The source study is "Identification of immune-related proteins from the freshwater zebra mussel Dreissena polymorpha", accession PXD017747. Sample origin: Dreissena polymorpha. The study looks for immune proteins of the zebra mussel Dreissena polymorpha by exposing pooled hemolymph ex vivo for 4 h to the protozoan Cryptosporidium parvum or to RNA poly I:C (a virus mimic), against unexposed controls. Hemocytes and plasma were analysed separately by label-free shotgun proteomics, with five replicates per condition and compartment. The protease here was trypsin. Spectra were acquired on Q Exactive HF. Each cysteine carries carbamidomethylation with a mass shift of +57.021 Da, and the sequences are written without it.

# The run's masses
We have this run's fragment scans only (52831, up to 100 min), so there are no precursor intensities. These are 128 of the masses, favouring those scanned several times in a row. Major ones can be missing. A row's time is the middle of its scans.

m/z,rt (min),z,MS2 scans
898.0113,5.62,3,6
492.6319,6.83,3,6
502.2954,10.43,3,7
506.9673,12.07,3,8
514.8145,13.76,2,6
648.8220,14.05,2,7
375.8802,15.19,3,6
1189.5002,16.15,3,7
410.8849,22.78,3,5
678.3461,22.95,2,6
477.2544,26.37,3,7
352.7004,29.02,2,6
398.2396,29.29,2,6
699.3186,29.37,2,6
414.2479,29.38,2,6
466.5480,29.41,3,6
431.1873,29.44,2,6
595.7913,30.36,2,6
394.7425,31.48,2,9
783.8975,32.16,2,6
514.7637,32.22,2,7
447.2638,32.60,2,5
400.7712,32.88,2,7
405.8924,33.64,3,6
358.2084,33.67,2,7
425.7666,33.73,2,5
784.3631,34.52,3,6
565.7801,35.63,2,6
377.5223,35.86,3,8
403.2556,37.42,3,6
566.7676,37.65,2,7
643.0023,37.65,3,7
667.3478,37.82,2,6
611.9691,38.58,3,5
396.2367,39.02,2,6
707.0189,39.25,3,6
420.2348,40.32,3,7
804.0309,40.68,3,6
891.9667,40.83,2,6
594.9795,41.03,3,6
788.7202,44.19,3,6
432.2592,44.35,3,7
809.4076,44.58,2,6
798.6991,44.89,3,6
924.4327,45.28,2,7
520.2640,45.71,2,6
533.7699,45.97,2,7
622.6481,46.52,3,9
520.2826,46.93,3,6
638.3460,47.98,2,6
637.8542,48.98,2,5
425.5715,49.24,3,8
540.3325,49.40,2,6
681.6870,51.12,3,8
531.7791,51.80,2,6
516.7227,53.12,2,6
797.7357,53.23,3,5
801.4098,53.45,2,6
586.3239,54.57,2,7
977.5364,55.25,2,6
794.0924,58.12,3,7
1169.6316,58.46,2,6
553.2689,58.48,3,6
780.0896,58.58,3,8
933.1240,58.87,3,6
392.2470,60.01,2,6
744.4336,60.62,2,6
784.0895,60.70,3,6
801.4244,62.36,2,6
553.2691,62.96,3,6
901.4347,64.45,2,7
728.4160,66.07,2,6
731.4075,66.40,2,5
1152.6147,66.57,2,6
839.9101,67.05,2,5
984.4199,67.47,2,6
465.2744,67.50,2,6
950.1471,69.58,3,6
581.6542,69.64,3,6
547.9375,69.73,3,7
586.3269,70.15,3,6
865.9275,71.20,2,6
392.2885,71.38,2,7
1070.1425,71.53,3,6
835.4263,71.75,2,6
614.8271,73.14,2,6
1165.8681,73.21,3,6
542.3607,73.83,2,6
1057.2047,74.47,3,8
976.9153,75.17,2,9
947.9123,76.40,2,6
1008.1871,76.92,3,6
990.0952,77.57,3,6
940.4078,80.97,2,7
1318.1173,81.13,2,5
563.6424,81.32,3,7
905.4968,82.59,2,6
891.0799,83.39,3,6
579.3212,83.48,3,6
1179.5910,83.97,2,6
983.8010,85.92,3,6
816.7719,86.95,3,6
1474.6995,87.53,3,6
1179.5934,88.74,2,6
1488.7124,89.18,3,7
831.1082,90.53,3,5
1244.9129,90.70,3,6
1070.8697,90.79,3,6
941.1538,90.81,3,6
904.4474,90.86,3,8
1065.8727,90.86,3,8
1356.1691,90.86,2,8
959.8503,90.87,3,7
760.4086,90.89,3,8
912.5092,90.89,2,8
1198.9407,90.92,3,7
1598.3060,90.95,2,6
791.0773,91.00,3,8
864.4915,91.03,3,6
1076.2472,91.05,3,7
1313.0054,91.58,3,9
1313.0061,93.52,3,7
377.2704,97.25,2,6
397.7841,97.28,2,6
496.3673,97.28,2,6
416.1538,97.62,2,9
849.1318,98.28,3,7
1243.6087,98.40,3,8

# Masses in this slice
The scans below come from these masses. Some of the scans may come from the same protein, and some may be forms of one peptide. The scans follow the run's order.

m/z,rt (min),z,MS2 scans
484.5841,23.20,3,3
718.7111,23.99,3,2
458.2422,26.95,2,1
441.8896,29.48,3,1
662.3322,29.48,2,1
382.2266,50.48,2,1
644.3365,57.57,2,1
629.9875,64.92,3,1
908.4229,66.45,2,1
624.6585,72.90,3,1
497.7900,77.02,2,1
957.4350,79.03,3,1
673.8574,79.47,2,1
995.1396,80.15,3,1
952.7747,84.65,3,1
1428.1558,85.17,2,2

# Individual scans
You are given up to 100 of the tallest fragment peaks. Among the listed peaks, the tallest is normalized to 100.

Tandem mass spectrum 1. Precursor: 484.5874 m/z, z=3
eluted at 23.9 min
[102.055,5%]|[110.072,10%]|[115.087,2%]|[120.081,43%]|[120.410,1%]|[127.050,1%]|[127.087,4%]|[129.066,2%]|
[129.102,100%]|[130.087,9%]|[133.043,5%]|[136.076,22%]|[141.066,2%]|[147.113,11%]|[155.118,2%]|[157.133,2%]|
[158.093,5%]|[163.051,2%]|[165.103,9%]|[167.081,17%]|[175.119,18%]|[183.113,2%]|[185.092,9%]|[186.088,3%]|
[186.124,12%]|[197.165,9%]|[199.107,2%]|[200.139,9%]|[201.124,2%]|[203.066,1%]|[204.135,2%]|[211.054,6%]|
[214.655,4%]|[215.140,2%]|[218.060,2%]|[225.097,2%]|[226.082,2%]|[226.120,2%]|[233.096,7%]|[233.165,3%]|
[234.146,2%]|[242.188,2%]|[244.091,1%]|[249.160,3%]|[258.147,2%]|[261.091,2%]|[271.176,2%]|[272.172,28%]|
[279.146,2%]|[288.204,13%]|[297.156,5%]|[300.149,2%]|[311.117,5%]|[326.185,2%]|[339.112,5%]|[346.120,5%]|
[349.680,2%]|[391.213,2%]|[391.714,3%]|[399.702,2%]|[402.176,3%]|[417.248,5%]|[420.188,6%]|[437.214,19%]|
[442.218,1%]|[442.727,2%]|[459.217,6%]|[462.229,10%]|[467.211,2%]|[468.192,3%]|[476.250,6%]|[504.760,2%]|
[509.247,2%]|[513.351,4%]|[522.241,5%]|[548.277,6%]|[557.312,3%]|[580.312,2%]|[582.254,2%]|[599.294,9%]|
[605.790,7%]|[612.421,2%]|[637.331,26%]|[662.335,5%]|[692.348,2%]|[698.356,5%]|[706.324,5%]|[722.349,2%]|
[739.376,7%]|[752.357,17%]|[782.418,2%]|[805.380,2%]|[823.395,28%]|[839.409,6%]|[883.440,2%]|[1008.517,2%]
Ions assigned:
y7 823.395
y5 637.331
immonium Y 136.076
y1 175.119
y6 752.357
y2 288.204
y11(2+) 605.790
y10(2+) 548.277
y8(2+) 476.250
y3 417.248
y1-NH3 158.093
immonium E 102.055
y12(2+) 662.335
y4 580.312
y2-NH3 271.176
y9 1008.517
b8-NH3(2+) 399.702
y9(2+) 504.760
y7-H2O 805.380
b2 242.188
int ADG 244.091
Putative IDs: {"KIDSGKADGYELR": "99%"}

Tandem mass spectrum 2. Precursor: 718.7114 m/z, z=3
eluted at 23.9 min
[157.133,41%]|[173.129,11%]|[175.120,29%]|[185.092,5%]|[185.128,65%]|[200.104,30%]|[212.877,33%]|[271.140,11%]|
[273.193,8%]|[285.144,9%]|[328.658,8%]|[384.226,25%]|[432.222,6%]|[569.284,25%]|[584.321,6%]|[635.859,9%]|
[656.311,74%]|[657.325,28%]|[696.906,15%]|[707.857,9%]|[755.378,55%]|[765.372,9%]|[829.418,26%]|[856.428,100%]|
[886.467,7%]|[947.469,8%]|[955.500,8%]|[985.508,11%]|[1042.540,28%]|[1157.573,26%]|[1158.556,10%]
Ions assigned:
y7 856.428
y5 656.311
b2 185.128
y6 755.378
a2 157.133
int AQ 200.104
y1 175.120
y9 1042.540
y14(2+) 829.418
y10 1157.573
y4 569.284
b4 384.226
int AAQ 271.140
y17(2+) 985.508
y12(2+) 707.857
y4(2+) 285.144
y13(2+) 765.372
y5(2+) 328.658
y8 955.500
y3 432.222
Putative IDs: {"LAAQIKDEKDSVTVSHQER": "99%"}

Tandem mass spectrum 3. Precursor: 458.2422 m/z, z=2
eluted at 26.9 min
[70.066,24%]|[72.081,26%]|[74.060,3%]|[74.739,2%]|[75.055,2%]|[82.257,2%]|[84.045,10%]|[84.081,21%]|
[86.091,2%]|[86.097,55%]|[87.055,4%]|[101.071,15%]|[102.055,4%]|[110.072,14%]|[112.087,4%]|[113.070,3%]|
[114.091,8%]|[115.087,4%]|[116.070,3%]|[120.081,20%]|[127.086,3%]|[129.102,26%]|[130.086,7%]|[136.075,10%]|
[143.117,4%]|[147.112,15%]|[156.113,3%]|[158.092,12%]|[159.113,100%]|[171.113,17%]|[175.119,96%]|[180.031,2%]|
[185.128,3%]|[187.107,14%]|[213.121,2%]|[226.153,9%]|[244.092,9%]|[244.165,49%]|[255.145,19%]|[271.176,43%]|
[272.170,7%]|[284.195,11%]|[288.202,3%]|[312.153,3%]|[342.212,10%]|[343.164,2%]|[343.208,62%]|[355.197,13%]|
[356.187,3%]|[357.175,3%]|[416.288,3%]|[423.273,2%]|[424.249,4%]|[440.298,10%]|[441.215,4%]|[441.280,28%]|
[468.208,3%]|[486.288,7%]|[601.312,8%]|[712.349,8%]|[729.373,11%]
Ions assigned:
a2 159.113
immonium L/I 86.097
y2 244.165
y1-H2O 129.102
immonium V 72.081
immonium P 70.066
immonium K-NH3 84.081
immonium Q 101.071
y1 147.112
b2 187.107
y3-H2O 355.197
y6 729.373
immonium E-H2O 84.045
y2-H2O 226.153
y6-NH3 712.349
y5 601.312
y1-NH3 130.086
y4 486.288
immonium E 102.055
int QDI 357.175
Putative IDs: {"SVQDIEPK": "98%"}

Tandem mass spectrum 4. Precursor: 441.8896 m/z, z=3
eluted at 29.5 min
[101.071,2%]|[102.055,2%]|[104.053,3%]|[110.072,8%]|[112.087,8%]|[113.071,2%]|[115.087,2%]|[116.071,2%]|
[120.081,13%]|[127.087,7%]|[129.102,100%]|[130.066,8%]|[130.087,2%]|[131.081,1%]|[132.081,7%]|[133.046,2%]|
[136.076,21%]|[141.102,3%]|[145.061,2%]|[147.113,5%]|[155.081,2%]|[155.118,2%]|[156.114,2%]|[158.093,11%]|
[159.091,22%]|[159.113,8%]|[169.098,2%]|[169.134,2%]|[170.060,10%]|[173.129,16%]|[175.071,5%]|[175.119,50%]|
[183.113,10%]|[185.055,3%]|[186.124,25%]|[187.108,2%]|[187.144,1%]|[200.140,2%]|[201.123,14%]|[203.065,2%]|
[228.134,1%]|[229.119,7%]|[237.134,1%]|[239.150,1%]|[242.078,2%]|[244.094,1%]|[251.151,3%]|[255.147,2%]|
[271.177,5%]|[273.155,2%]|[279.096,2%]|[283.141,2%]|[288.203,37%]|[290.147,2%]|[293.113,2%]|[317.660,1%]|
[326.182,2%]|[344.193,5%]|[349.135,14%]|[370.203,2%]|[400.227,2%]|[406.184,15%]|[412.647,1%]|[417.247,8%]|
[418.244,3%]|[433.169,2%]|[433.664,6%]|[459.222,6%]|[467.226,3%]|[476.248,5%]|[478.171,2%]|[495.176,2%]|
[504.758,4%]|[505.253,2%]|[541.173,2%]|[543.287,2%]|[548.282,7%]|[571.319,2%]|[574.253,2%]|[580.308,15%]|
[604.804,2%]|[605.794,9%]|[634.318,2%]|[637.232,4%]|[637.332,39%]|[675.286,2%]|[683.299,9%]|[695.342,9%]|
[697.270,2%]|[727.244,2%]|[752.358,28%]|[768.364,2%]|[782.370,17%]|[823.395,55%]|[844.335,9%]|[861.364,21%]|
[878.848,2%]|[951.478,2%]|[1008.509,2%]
Compared with scan 1, the neutral mass is about 128.09 Da lighter. Shared peaks include scan 1's y4, y5, y6, y7, y8(2+), y9, y9(2+) and y11(2+).
Ions assigned:
y7 823.395
y1 175.119
y5 637.332
y2 288.203
y6 752.358
int GK 186.124
immonium Y 136.076
y4 580.308
a2 201.123
y1-NH3 158.093
y11(2+) 605.794
y3 417.247
immonium R-NH3 112.087
b2 229.119
y8(2+) 476.248
int DS-CO 175.071
y2-NH3 271.177
int SGKA 344.193
y9(2+) 504.758
int DS-H2O 185.055
int SGK 273.155
int DS 203.065
y9 1008.509
int YE 293.113
int SG 145.061
int KA 200.140
immonium E 102.055
int SGK-H2O 255.147
int ADG 244.094
Putative IDs: {"IDSGKADGYELR": "99%"}

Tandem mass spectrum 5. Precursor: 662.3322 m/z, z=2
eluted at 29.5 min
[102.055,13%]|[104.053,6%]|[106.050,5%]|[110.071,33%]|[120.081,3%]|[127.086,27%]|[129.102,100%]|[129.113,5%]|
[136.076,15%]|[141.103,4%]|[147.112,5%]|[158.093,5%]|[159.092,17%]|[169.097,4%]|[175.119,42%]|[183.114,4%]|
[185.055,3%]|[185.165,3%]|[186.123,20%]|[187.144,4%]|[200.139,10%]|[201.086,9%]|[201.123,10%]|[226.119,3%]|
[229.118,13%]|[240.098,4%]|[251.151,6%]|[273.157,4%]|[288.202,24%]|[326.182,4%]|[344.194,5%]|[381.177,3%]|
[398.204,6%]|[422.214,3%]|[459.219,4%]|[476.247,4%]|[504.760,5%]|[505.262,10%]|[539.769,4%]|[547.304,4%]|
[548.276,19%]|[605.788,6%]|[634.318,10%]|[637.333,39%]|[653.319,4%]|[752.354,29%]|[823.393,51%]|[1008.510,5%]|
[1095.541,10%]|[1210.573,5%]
Same neutral mass as scan 4, in a different charge state and at about the same time. Shared peaks include that scan's y2, y5, y6, y7, y8(2+), y9, y9(2+) and y11(2+).
Ions assigned:
y7 823.393
y1 175.119
y5 637.333
y6 752.354
y2 288.202
int GK 186.123
y10(2+) 548.276
immonium Y 136.076
b2 229.118
immonium E 102.055
int KA 200.139
y10 1095.541
a2 201.123
y11(2+) 605.788
y1-NH3 158.093
y9(2+) 504.760
y9 1008.510
immonium R 129.113
int SGKA 344.194
y11 1210.573
parent-H2O(2+) 653.319
y8(2+) 476.247
int SGK 273.157
Putative IDs: {"IDSGKADGYELR": "99%"}

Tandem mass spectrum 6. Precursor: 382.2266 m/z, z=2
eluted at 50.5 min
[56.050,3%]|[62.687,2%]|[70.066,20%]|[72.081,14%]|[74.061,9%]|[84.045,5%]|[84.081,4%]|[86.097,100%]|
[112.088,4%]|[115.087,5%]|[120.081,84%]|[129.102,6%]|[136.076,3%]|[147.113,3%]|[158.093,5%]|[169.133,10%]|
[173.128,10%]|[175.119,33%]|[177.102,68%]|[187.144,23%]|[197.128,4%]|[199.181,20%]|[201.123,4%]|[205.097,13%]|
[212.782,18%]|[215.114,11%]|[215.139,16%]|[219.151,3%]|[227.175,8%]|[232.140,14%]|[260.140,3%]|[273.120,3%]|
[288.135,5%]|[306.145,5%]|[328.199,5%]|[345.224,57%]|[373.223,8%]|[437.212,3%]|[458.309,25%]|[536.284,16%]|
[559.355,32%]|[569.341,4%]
Ions assigned:
immonium L/I 86.097
immonium F 120.081
a2 177.102
y3 345.224
y1 175.119
y5 559.355
y4 458.309
int TI-CO 187.144
int II-CO 199.181
int TI 215.139
y2 232.140
b2 205.097
y2-NH3 215.114
immonium T 74.061
int II 227.175
parent-H2O(2+) 373.223
b3 306.145
y3-NH3 328.199
b3-H2O 288.135
y1-NH3 158.093
immonium R-NH3 112.088
int TI-H2O 197.128
Putative IDs: {"GFTIIGR": "99%"}

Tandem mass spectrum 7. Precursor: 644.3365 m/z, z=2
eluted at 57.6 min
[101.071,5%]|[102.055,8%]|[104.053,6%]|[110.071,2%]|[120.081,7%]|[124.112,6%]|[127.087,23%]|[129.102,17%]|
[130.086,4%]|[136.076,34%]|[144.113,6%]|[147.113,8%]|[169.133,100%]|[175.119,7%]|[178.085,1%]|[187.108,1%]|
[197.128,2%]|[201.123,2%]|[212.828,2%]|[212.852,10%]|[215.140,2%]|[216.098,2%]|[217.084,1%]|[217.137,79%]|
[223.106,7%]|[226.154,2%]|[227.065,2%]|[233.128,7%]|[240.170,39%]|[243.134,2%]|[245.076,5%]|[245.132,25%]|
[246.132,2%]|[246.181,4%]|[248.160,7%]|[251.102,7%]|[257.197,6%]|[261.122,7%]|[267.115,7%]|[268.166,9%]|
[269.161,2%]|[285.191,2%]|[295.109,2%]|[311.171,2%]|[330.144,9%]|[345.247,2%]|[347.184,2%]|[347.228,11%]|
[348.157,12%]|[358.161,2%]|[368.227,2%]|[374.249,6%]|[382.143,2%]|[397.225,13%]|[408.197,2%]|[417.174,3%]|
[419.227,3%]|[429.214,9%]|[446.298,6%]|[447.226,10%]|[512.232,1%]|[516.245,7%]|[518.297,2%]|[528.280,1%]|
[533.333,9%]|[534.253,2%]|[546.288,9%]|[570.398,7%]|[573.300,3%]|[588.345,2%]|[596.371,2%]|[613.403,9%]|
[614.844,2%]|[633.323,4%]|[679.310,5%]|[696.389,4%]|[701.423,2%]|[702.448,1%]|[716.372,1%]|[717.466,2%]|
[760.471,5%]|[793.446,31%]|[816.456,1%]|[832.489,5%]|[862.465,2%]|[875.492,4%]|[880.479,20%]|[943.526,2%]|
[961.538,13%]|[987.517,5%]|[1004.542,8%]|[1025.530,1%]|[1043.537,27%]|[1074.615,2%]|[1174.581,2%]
Ions assigned:
a2 217.137
immonium Y 136.076
y7 793.446
y9 1043.537
b2 245.132
y8 880.479
y1-H2O 129.102
y7(2+) 397.225
int YSP 348.157
y3 347.228
int PYSV 447.226
y5 533.333
int YSP-H2O 330.144
y1 147.113
y2 248.160
immonium M 104.053
y4 446.298
y6 696.389
y1-NH3 130.086
int MYS 382.143
b3 408.197
y10 1174.581
y8-H2O 862.465
y9-H2O 1025.530
Putative IDs: {"LMYSPYSVVTK": "99%"}

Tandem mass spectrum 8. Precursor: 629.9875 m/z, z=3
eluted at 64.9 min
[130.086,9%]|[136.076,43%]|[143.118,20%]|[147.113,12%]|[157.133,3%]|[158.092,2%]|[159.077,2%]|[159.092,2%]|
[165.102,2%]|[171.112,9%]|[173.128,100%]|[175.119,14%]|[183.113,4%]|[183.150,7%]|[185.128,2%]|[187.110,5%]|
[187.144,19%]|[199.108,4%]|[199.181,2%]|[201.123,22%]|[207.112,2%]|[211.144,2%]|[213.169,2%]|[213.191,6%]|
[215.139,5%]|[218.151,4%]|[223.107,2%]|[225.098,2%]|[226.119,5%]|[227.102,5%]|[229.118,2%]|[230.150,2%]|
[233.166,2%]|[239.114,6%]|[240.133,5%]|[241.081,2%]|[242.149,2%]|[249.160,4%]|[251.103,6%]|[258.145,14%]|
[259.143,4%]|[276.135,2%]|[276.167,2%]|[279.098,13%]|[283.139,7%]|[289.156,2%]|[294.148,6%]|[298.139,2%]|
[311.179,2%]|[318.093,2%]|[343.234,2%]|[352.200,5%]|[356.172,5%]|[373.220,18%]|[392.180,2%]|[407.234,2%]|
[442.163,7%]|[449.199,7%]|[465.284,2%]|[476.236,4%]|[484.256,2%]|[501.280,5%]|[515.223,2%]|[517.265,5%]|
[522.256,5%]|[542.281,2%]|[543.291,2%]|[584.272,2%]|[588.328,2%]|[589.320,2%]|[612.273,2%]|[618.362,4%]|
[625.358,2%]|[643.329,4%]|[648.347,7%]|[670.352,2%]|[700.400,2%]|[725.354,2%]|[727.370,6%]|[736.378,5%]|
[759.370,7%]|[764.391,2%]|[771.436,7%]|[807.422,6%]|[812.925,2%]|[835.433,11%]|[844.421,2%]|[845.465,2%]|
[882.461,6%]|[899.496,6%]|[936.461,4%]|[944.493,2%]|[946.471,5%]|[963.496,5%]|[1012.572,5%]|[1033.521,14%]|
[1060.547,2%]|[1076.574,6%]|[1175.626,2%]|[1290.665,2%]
Ions assigned:
a2 173.128
immonium Y 136.076
b2 201.123
int IG-CO 143.118
b3 258.145
int YD 279.098
y1 147.113
y7 835.433
y1-NH3 130.086
int IG 171.112
int YDY 442.163
y12(2+) 759.370
y7-CH4SO 771.436
int YD-CO 251.103
y8-CH4SO 899.496
y9 1076.574
y2 294.148
y12-CH4SO(2+) 727.370
y9-CH4SO 1012.572
y8-NH3 946.471
y8 963.496
b3-H2O 240.133
y4 522.256
b2-H2O 183.113
y3-CH4SO 343.234
y6-CH4SO 700.400
y6 764.391
int IYD 392.180
int DL 229.118
y11-CH4SO 1290.665
int LQ 242.149
y2-H2O 276.135
y3 407.234
y14(2+) 844.421
a3 230.150
Putative IDs: {"SIGIYDYLQANKDLM(ox)K": "99%"}

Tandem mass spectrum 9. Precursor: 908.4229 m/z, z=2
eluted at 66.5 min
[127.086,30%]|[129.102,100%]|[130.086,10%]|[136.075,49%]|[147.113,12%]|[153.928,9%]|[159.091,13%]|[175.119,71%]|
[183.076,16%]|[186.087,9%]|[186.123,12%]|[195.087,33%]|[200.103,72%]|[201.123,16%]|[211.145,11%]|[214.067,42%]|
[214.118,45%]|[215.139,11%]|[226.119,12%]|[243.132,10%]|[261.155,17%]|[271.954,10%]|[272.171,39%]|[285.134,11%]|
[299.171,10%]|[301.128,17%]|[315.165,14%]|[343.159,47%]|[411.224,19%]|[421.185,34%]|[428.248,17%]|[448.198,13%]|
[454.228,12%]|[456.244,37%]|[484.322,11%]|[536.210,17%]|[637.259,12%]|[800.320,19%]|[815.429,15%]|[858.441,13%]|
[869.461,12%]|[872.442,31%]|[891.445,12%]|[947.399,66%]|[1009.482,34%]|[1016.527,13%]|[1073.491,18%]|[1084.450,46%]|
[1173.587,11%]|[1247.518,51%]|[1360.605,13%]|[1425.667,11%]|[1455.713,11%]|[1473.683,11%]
Ions assigned:
y1-H2O 129.102
y7 947.399
y9 1247.518
immonium Y 136.075
b4 343.159
y8 1084.450
b3 214.118
b5 456.244
y3 421.185
y6 800.320
y2 261.155
a5 428.248
y4 536.210
a4 315.165
int YHF 448.198
y10 1360.605
b9 1016.527
b8 869.461
a3 186.123
y5 637.259
y1 147.113
y11 1473.683
y1-NH3 130.086
Putative IDs: {"GGVELIYHFYTDCNK": "99%"}

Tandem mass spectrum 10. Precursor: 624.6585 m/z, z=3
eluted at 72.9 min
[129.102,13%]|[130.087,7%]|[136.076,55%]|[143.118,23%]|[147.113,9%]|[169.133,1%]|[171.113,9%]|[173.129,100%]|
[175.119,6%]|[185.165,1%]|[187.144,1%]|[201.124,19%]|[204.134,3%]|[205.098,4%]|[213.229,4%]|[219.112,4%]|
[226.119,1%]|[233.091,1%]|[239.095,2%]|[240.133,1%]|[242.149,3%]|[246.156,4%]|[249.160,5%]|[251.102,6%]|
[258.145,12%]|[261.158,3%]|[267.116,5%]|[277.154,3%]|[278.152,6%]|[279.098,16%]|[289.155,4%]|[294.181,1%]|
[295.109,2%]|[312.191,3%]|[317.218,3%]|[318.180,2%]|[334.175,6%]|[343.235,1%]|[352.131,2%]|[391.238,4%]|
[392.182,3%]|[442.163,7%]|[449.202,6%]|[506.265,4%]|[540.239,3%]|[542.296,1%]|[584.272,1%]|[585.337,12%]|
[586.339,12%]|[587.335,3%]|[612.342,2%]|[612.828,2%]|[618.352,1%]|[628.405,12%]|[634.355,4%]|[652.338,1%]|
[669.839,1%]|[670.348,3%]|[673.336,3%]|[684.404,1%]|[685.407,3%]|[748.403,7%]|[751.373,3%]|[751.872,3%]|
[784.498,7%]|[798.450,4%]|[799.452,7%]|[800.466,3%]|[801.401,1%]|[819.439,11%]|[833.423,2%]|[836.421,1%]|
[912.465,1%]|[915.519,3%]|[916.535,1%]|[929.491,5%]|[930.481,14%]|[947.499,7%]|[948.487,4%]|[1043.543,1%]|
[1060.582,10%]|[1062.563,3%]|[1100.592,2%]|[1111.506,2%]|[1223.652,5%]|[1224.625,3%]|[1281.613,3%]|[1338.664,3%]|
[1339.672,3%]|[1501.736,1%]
Relative to scan 8, this peptide measures about 15.99 Da lighter. Recurring here: scan 8's b2, b3 and y1. Shifted by that mass: scan 8's y3 to 391.238, y4 to 506.265, y6 to 748.403, y7 to 819.439, y8 to 947.499.
Ions assigned:
a2 173.129
immonium Y 136.076
int IG-CO 143.118
b2 201.124
int YD 279.098
y1-H2O 129.102
b3 258.145
y7 819.439
y9 1060.582
y1 147.113
int IG 171.113
y8 947.499
y1-NH3 130.087
y6 748.403
int YDY 442.163
y2 278.152
int GIYD 449.202
int GIY 334.175
int YD-CO 251.102
int IY-CO 249.160
y8-H2O 929.491
y10 1223.652
y4 506.265
y3 391.238
y5 634.355
y12(2+) isotope 751.872
int LQ 242.149
y11 isotope 1339.672
y11 1338.664
int IY 277.154
y12(2+) 751.373
int IYD 392.182
y12 1501.736
y11(2+) 669.839
b3-H2O 240.133
y14(2+) 836.421
Putative IDs: {"SIGIYDYLQANKDLMK": "99%"}

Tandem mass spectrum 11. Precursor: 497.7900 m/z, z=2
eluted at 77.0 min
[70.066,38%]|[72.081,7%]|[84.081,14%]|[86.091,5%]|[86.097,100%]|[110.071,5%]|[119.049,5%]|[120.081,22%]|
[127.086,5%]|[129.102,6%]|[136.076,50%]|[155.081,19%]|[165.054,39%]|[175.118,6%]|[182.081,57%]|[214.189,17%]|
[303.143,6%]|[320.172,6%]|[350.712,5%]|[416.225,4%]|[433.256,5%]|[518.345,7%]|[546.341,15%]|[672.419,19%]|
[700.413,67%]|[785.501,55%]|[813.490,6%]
Ions assigned:
immonium L/I 86.097
b6 700.413
y1 182.081
a7 785.501
immonium Y 136.076
immonium P 70.066
int PG 155.081
a6 672.419
b4 546.341
a4 518.345
b2 320.172
b7 813.490
b2-NH3 303.143
b3 433.256
int PG-CO 127.086
b6(2+) 350.712
b3-NH3 416.225
Putative IDs: {"YRIIPGIY": "99%"}

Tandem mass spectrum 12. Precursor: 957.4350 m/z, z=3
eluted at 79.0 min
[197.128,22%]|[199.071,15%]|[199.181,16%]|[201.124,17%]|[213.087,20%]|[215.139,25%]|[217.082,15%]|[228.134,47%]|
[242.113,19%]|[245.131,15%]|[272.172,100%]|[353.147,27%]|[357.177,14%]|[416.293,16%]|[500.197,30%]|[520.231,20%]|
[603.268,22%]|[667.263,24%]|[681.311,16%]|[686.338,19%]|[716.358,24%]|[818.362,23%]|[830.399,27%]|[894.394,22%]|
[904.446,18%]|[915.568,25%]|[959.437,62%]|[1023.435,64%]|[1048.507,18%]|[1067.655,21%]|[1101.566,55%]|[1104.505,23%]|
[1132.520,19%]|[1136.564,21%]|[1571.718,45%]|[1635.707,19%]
Ions assigned:
y8 1023.435
b9 959.437
y14-CH4SO 1571.718
int PGSEE 500.197
y7-CH4SO 830.399
b6 716.358
y5 667.263
b10-H2O 1104.505
y14(2+) 818.362
y5-CH4SO 603.268
y7 894.394
y4 520.231
int PGS 242.113
y14 1635.707
a2 199.181
int IEN 357.177
Putative IDs: {"LLTEMQGADYIPGSEEIENLM(ox)NACR": "90%"}

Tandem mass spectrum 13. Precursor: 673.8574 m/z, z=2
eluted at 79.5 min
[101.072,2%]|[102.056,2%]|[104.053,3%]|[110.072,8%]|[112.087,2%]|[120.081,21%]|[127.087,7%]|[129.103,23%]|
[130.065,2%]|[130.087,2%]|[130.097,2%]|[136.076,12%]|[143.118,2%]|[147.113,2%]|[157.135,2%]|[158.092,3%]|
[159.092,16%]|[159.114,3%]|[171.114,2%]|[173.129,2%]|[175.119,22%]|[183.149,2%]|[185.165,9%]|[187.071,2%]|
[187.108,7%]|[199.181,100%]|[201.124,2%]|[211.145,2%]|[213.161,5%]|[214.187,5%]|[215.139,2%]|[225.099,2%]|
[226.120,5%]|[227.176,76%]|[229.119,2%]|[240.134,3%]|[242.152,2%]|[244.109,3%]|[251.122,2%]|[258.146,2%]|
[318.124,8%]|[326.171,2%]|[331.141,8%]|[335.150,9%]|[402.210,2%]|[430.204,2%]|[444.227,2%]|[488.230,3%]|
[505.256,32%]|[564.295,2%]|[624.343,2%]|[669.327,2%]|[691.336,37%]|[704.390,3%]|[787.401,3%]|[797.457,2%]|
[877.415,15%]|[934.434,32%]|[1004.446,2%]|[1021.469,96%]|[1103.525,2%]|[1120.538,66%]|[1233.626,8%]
Ions assigned:
a2 199.181
y8 1021.469
b2 227.176
y9 1120.538
y5 691.336
y4 505.256
y7 934.434
y1 175.119
immonium W 159.092
y6 877.415
int LV-CO 185.165
y2 335.150
int SGW 331.141
y2-NH3 318.124
y10 1233.626
int VS 187.108
int LV 213.161
y4-NH3 488.230
int GW 244.109
int VS-CO 159.114
y1-NH3 158.092
immonium R-NH3 112.087
int GL-CO 143.118
y8-NH3 1004.446
int GL 171.114
Putative IDs: {"LLVSGWWGLCR": "99%"}

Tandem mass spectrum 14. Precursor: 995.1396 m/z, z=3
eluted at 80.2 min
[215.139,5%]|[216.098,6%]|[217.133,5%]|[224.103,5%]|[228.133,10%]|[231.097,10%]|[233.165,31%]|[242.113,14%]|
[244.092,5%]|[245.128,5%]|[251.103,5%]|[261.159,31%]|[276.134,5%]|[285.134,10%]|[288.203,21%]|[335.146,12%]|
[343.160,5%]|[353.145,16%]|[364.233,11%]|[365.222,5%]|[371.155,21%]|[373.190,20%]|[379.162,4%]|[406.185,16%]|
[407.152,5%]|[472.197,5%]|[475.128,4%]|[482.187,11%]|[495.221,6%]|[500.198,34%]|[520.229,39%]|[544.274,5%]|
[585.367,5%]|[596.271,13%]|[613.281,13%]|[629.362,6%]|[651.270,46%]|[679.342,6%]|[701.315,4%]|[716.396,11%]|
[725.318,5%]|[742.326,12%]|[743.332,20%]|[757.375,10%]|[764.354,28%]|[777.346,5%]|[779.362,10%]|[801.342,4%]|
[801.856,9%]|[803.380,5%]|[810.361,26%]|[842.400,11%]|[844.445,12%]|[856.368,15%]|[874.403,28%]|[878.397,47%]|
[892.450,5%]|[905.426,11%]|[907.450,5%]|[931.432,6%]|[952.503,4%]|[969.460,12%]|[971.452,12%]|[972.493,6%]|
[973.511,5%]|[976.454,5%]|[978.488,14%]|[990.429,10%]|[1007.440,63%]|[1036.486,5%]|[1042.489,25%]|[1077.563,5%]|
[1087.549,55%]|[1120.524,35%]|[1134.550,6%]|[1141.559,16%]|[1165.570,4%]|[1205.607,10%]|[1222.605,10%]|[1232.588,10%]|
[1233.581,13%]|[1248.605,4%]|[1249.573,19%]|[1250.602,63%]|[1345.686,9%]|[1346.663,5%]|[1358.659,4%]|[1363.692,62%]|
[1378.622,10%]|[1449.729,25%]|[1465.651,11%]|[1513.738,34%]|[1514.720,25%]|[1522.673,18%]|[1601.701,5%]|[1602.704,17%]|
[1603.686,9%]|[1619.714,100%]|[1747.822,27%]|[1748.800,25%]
Ions assigned:
y14 1619.714
y8 1007.440
b11 1250.602
b12 1363.692
b10 1087.549
y7 878.397
y5 651.270
y4 520.229
y9 1120.524
int PGSEE 500.198
y6 764.354
y14(2+) 810.361
int PGSE 371.155
y10 1249.573
y13 1522.673
y14-NH3 1602.704
y3 406.185
int PGS 242.113
b11-NH3 1233.581
int PGSEEI 613.281
y2 335.146
b7 844.445
b6 716.396
y12 1465.651
y11 1378.622
int NL 228.133
b11-H2O 1232.588
int TE 231.097
y8-NH3 990.429
b12-H2O 1345.686
y14-NH3(2+) 801.856
int EN-CO 216.098
y8-H2O(2+) 495.221
int EN 244.092
b5 585.367
b12-NH3 1346.663
b10(2+) 544.274
int PGS-H2O 224.103
y14-H2O 1601.701
int LT 215.139
y14-H2O(2+) 801.342
Putative IDs: {"KLLTEMQGADYIPGSEEIENLMNACR with an M+1 precursor": "99%"}

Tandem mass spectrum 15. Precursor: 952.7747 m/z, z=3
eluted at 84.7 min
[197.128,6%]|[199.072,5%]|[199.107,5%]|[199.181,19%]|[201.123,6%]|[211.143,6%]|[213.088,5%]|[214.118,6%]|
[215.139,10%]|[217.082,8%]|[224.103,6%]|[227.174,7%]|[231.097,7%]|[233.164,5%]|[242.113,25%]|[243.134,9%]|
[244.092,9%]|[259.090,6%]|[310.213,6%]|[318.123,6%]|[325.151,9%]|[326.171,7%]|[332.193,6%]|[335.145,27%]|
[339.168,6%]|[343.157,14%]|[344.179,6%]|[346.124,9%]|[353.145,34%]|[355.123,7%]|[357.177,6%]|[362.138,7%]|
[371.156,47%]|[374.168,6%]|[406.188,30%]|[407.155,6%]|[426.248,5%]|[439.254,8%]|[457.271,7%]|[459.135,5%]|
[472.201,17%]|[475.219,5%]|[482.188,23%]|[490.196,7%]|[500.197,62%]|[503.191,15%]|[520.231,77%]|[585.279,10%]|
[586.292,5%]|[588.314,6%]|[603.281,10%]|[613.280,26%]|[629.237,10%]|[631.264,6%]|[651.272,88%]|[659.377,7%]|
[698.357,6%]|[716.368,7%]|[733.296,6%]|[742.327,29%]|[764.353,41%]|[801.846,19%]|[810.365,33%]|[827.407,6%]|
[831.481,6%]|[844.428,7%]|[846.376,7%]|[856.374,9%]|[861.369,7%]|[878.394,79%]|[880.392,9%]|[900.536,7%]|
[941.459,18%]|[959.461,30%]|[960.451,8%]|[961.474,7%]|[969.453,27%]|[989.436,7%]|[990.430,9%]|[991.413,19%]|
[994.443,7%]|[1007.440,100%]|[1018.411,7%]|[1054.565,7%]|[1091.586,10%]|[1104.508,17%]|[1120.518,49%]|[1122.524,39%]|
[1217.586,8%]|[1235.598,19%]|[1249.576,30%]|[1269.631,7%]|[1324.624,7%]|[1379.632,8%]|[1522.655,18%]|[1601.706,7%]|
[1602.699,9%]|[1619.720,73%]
Ions assigned:
y8 1007.440
y5 651.272
y7 878.394
y4 520.231
y14 1619.720
int PGSEE 500.197
y9 1120.518
int PGSE 371.156
y6 764.353
b10 1122.524
y14(2+) 810.365
y10 1249.576
b9 959.461
y3 406.188
y2 335.145
int PGSEEI 613.280
int PGS 242.113
y14-NH3(2+) 801.846
a2 199.181
b11 1235.598
y13 1522.655
b10-H2O 1104.508
int LT 215.139
y14-NH3 1602.699
int EI 243.134
y8-NH3 990.430
int SEE 346.124
int EN 244.092
b4-H2O 439.254
int SE 217.082
b11-H2O 1217.586
b4 457.271
b2 227.174
y8-H2O 989.436
int TE 231.097
b6 716.368
y7-NH3 861.369
int TEM 362.138
b8 844.428
int TEMQ 490.196
y14-H2O 1601.706
int PGS-H2O 224.103
b6-H2O 698.357
int IEN-H2O 339.168
y2-NH3 318.123
b5 588.314
b8-NH3 827.407
int IP 211.143
int LT-H2O 197.128
b3-H2O 310.213
int IEN 357.177
int GADY 407.155
y6-NH3(2+) 374.168
int SE-H2O 199.072
int TE-H2O 213.088
Putative IDs: {"LLTEMQGADYIPGSEEIENLMNACR with an M+2 precursor": "99%"}

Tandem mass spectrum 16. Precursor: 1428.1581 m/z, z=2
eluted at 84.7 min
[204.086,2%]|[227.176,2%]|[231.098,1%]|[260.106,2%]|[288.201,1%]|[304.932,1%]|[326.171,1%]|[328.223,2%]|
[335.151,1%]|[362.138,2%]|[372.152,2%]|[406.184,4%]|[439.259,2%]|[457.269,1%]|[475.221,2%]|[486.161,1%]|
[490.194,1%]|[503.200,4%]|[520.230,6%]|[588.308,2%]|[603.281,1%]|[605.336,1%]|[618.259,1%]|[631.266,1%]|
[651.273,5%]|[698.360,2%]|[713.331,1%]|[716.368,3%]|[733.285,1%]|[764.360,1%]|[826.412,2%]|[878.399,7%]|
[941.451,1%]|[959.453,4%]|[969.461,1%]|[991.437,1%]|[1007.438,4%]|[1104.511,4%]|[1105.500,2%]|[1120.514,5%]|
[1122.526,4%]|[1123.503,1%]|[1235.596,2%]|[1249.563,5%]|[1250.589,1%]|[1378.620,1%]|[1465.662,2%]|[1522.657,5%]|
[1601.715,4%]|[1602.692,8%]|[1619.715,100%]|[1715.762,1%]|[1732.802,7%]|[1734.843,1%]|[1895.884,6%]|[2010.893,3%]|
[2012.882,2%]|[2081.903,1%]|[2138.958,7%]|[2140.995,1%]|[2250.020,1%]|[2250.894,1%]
Ions assigned:
y14 1619.715
y14-NH3 1602.692
y15 1732.802
y7 878.399
y19 2138.958
y4 520.230
y16 1895.884
y5 651.273
y9 1120.514
y13 1522.657
y10 1249.563
y3 406.184
y14-H2O 1601.715
y8 1007.438
b10 1122.526
y4-NH3 503.200
b9 959.453
b10-H2O 1104.511
y17 2010.893
b6 716.368
int QGAD 372.152
b2 227.176
int TEM 362.138
b3 328.223
b6-H2O 698.360
b8-H2O 826.412
y12 1465.662
b5 588.308
int MQ 260.106
b4-H2O 439.259
int LTEM 475.221
b11 1235.596
b10-NH3 1105.500
y18 2081.903
int TE 231.098
int TEMQ 490.194
y2 335.151
b4 457.269
y20-NH3 2250.020
y15-NH3 1715.762
y6 764.360
y11 1378.620
b9-H2O 941.451
Putative IDs: {"LLTEMQGADYIPGSEEIENLMNACR with an M+1 precursor": "99%"}

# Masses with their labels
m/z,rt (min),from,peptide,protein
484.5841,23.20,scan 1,KIDSGKADGYELR,"Cytochrome c oxidase subunit 5A, mitochondrial (A0A9D4KLI5)"
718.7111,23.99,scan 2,LAAQIKDEKDSVTVSHQER,Delta(14)-sterol reductase (A0A9D4QYK9)
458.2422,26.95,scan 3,SVQDIEPK,Delta(14)-sterol reductase (A0A9D4QYK9)
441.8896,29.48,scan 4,IDSGKADGYELR,"Cytochrome c oxidase subunit 5A, mitochondrial (A0A9D4KLI5)"
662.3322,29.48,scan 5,IDSGKADGYELR,"Cytochrome c oxidase subunit 5A, mitochondrial (A0A9D4KLI5)"
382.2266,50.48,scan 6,GFTIIGR,Ubiquinone biosynthesis protein (A0A9D4IB67)
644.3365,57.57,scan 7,LMYSPYSVVTK,Uncharacterized protein (A0A9D3YMB4)
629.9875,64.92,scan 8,SIGIYDYLQANKDLM(ox)K,"Cytochrome c oxidase subunit 5A, mitochondrial (A0A9D4KLI5)"
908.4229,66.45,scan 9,GGVELIYHFYTDCNK,Ubiquinone biosynthesis protein (A0A9D4IB67)
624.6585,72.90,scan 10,SIGIYDYLQANKDLMK,"Cytochrome c oxidase subunit 5A, mitochondrial (A0A9D4KLI5)"
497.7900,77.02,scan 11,YRIIPGIY,Delta(14)-sterol reductase (A0A9D4QYK9)
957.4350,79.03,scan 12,LLTEMQGADYIPGSEEIENLM(ox)NACR,"Cytochrome c oxidase subunit 5A, mitochondrial (A0A9D4KLI5)"
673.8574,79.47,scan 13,LLVSGWWGLCR,Delta(14)-sterol reductase (A0A9D4QYK9)
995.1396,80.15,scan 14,KLLTEMQGADYIPGSEEIENLMNACR with an M+1 precursor,"Cytochrome c oxidase subunit 5A, mitochondrial (A0A9D4KLI5)"
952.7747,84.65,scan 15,LLTEMQGADYIPGSEEIENLMNACR with an M+2 precursor,"Cytochrome c oxidase subunit 5A, mitochondrial (A0A9D4KLI5)"
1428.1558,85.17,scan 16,LLTEMQGADYIPGSEEIENLMNACR with an M+1 precursor,"Cytochrome c oxidase subunit 5A, mitochondrial (A0A9D4KLI5)"

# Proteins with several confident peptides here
- Scans 1, 4, 5, 8, 10, 12, 14, 15 and 16: 5 peptides of Cytochrome c oxidase subunit 5A, mitochondrial (DPMN_114715, A0A9D4KLI5). These scans cover residues 34-88 of its 162 residues.
- Scans 2, 3, 11 and 13: 4 peptides of Delta(14)-sterol reductase (DPMN_089177, A0A9D4QYK9). These scans cover residues 77-95, 99-106, 445-455 and 519-526 of its 526 residues.
- Scans 6 and 9: 2 peptides of Ubiquinone biosynthesis protein (DPMN_170032, A0A9D4IB67). These scans cover residues 101-115 and 267-273 of its 283 residues.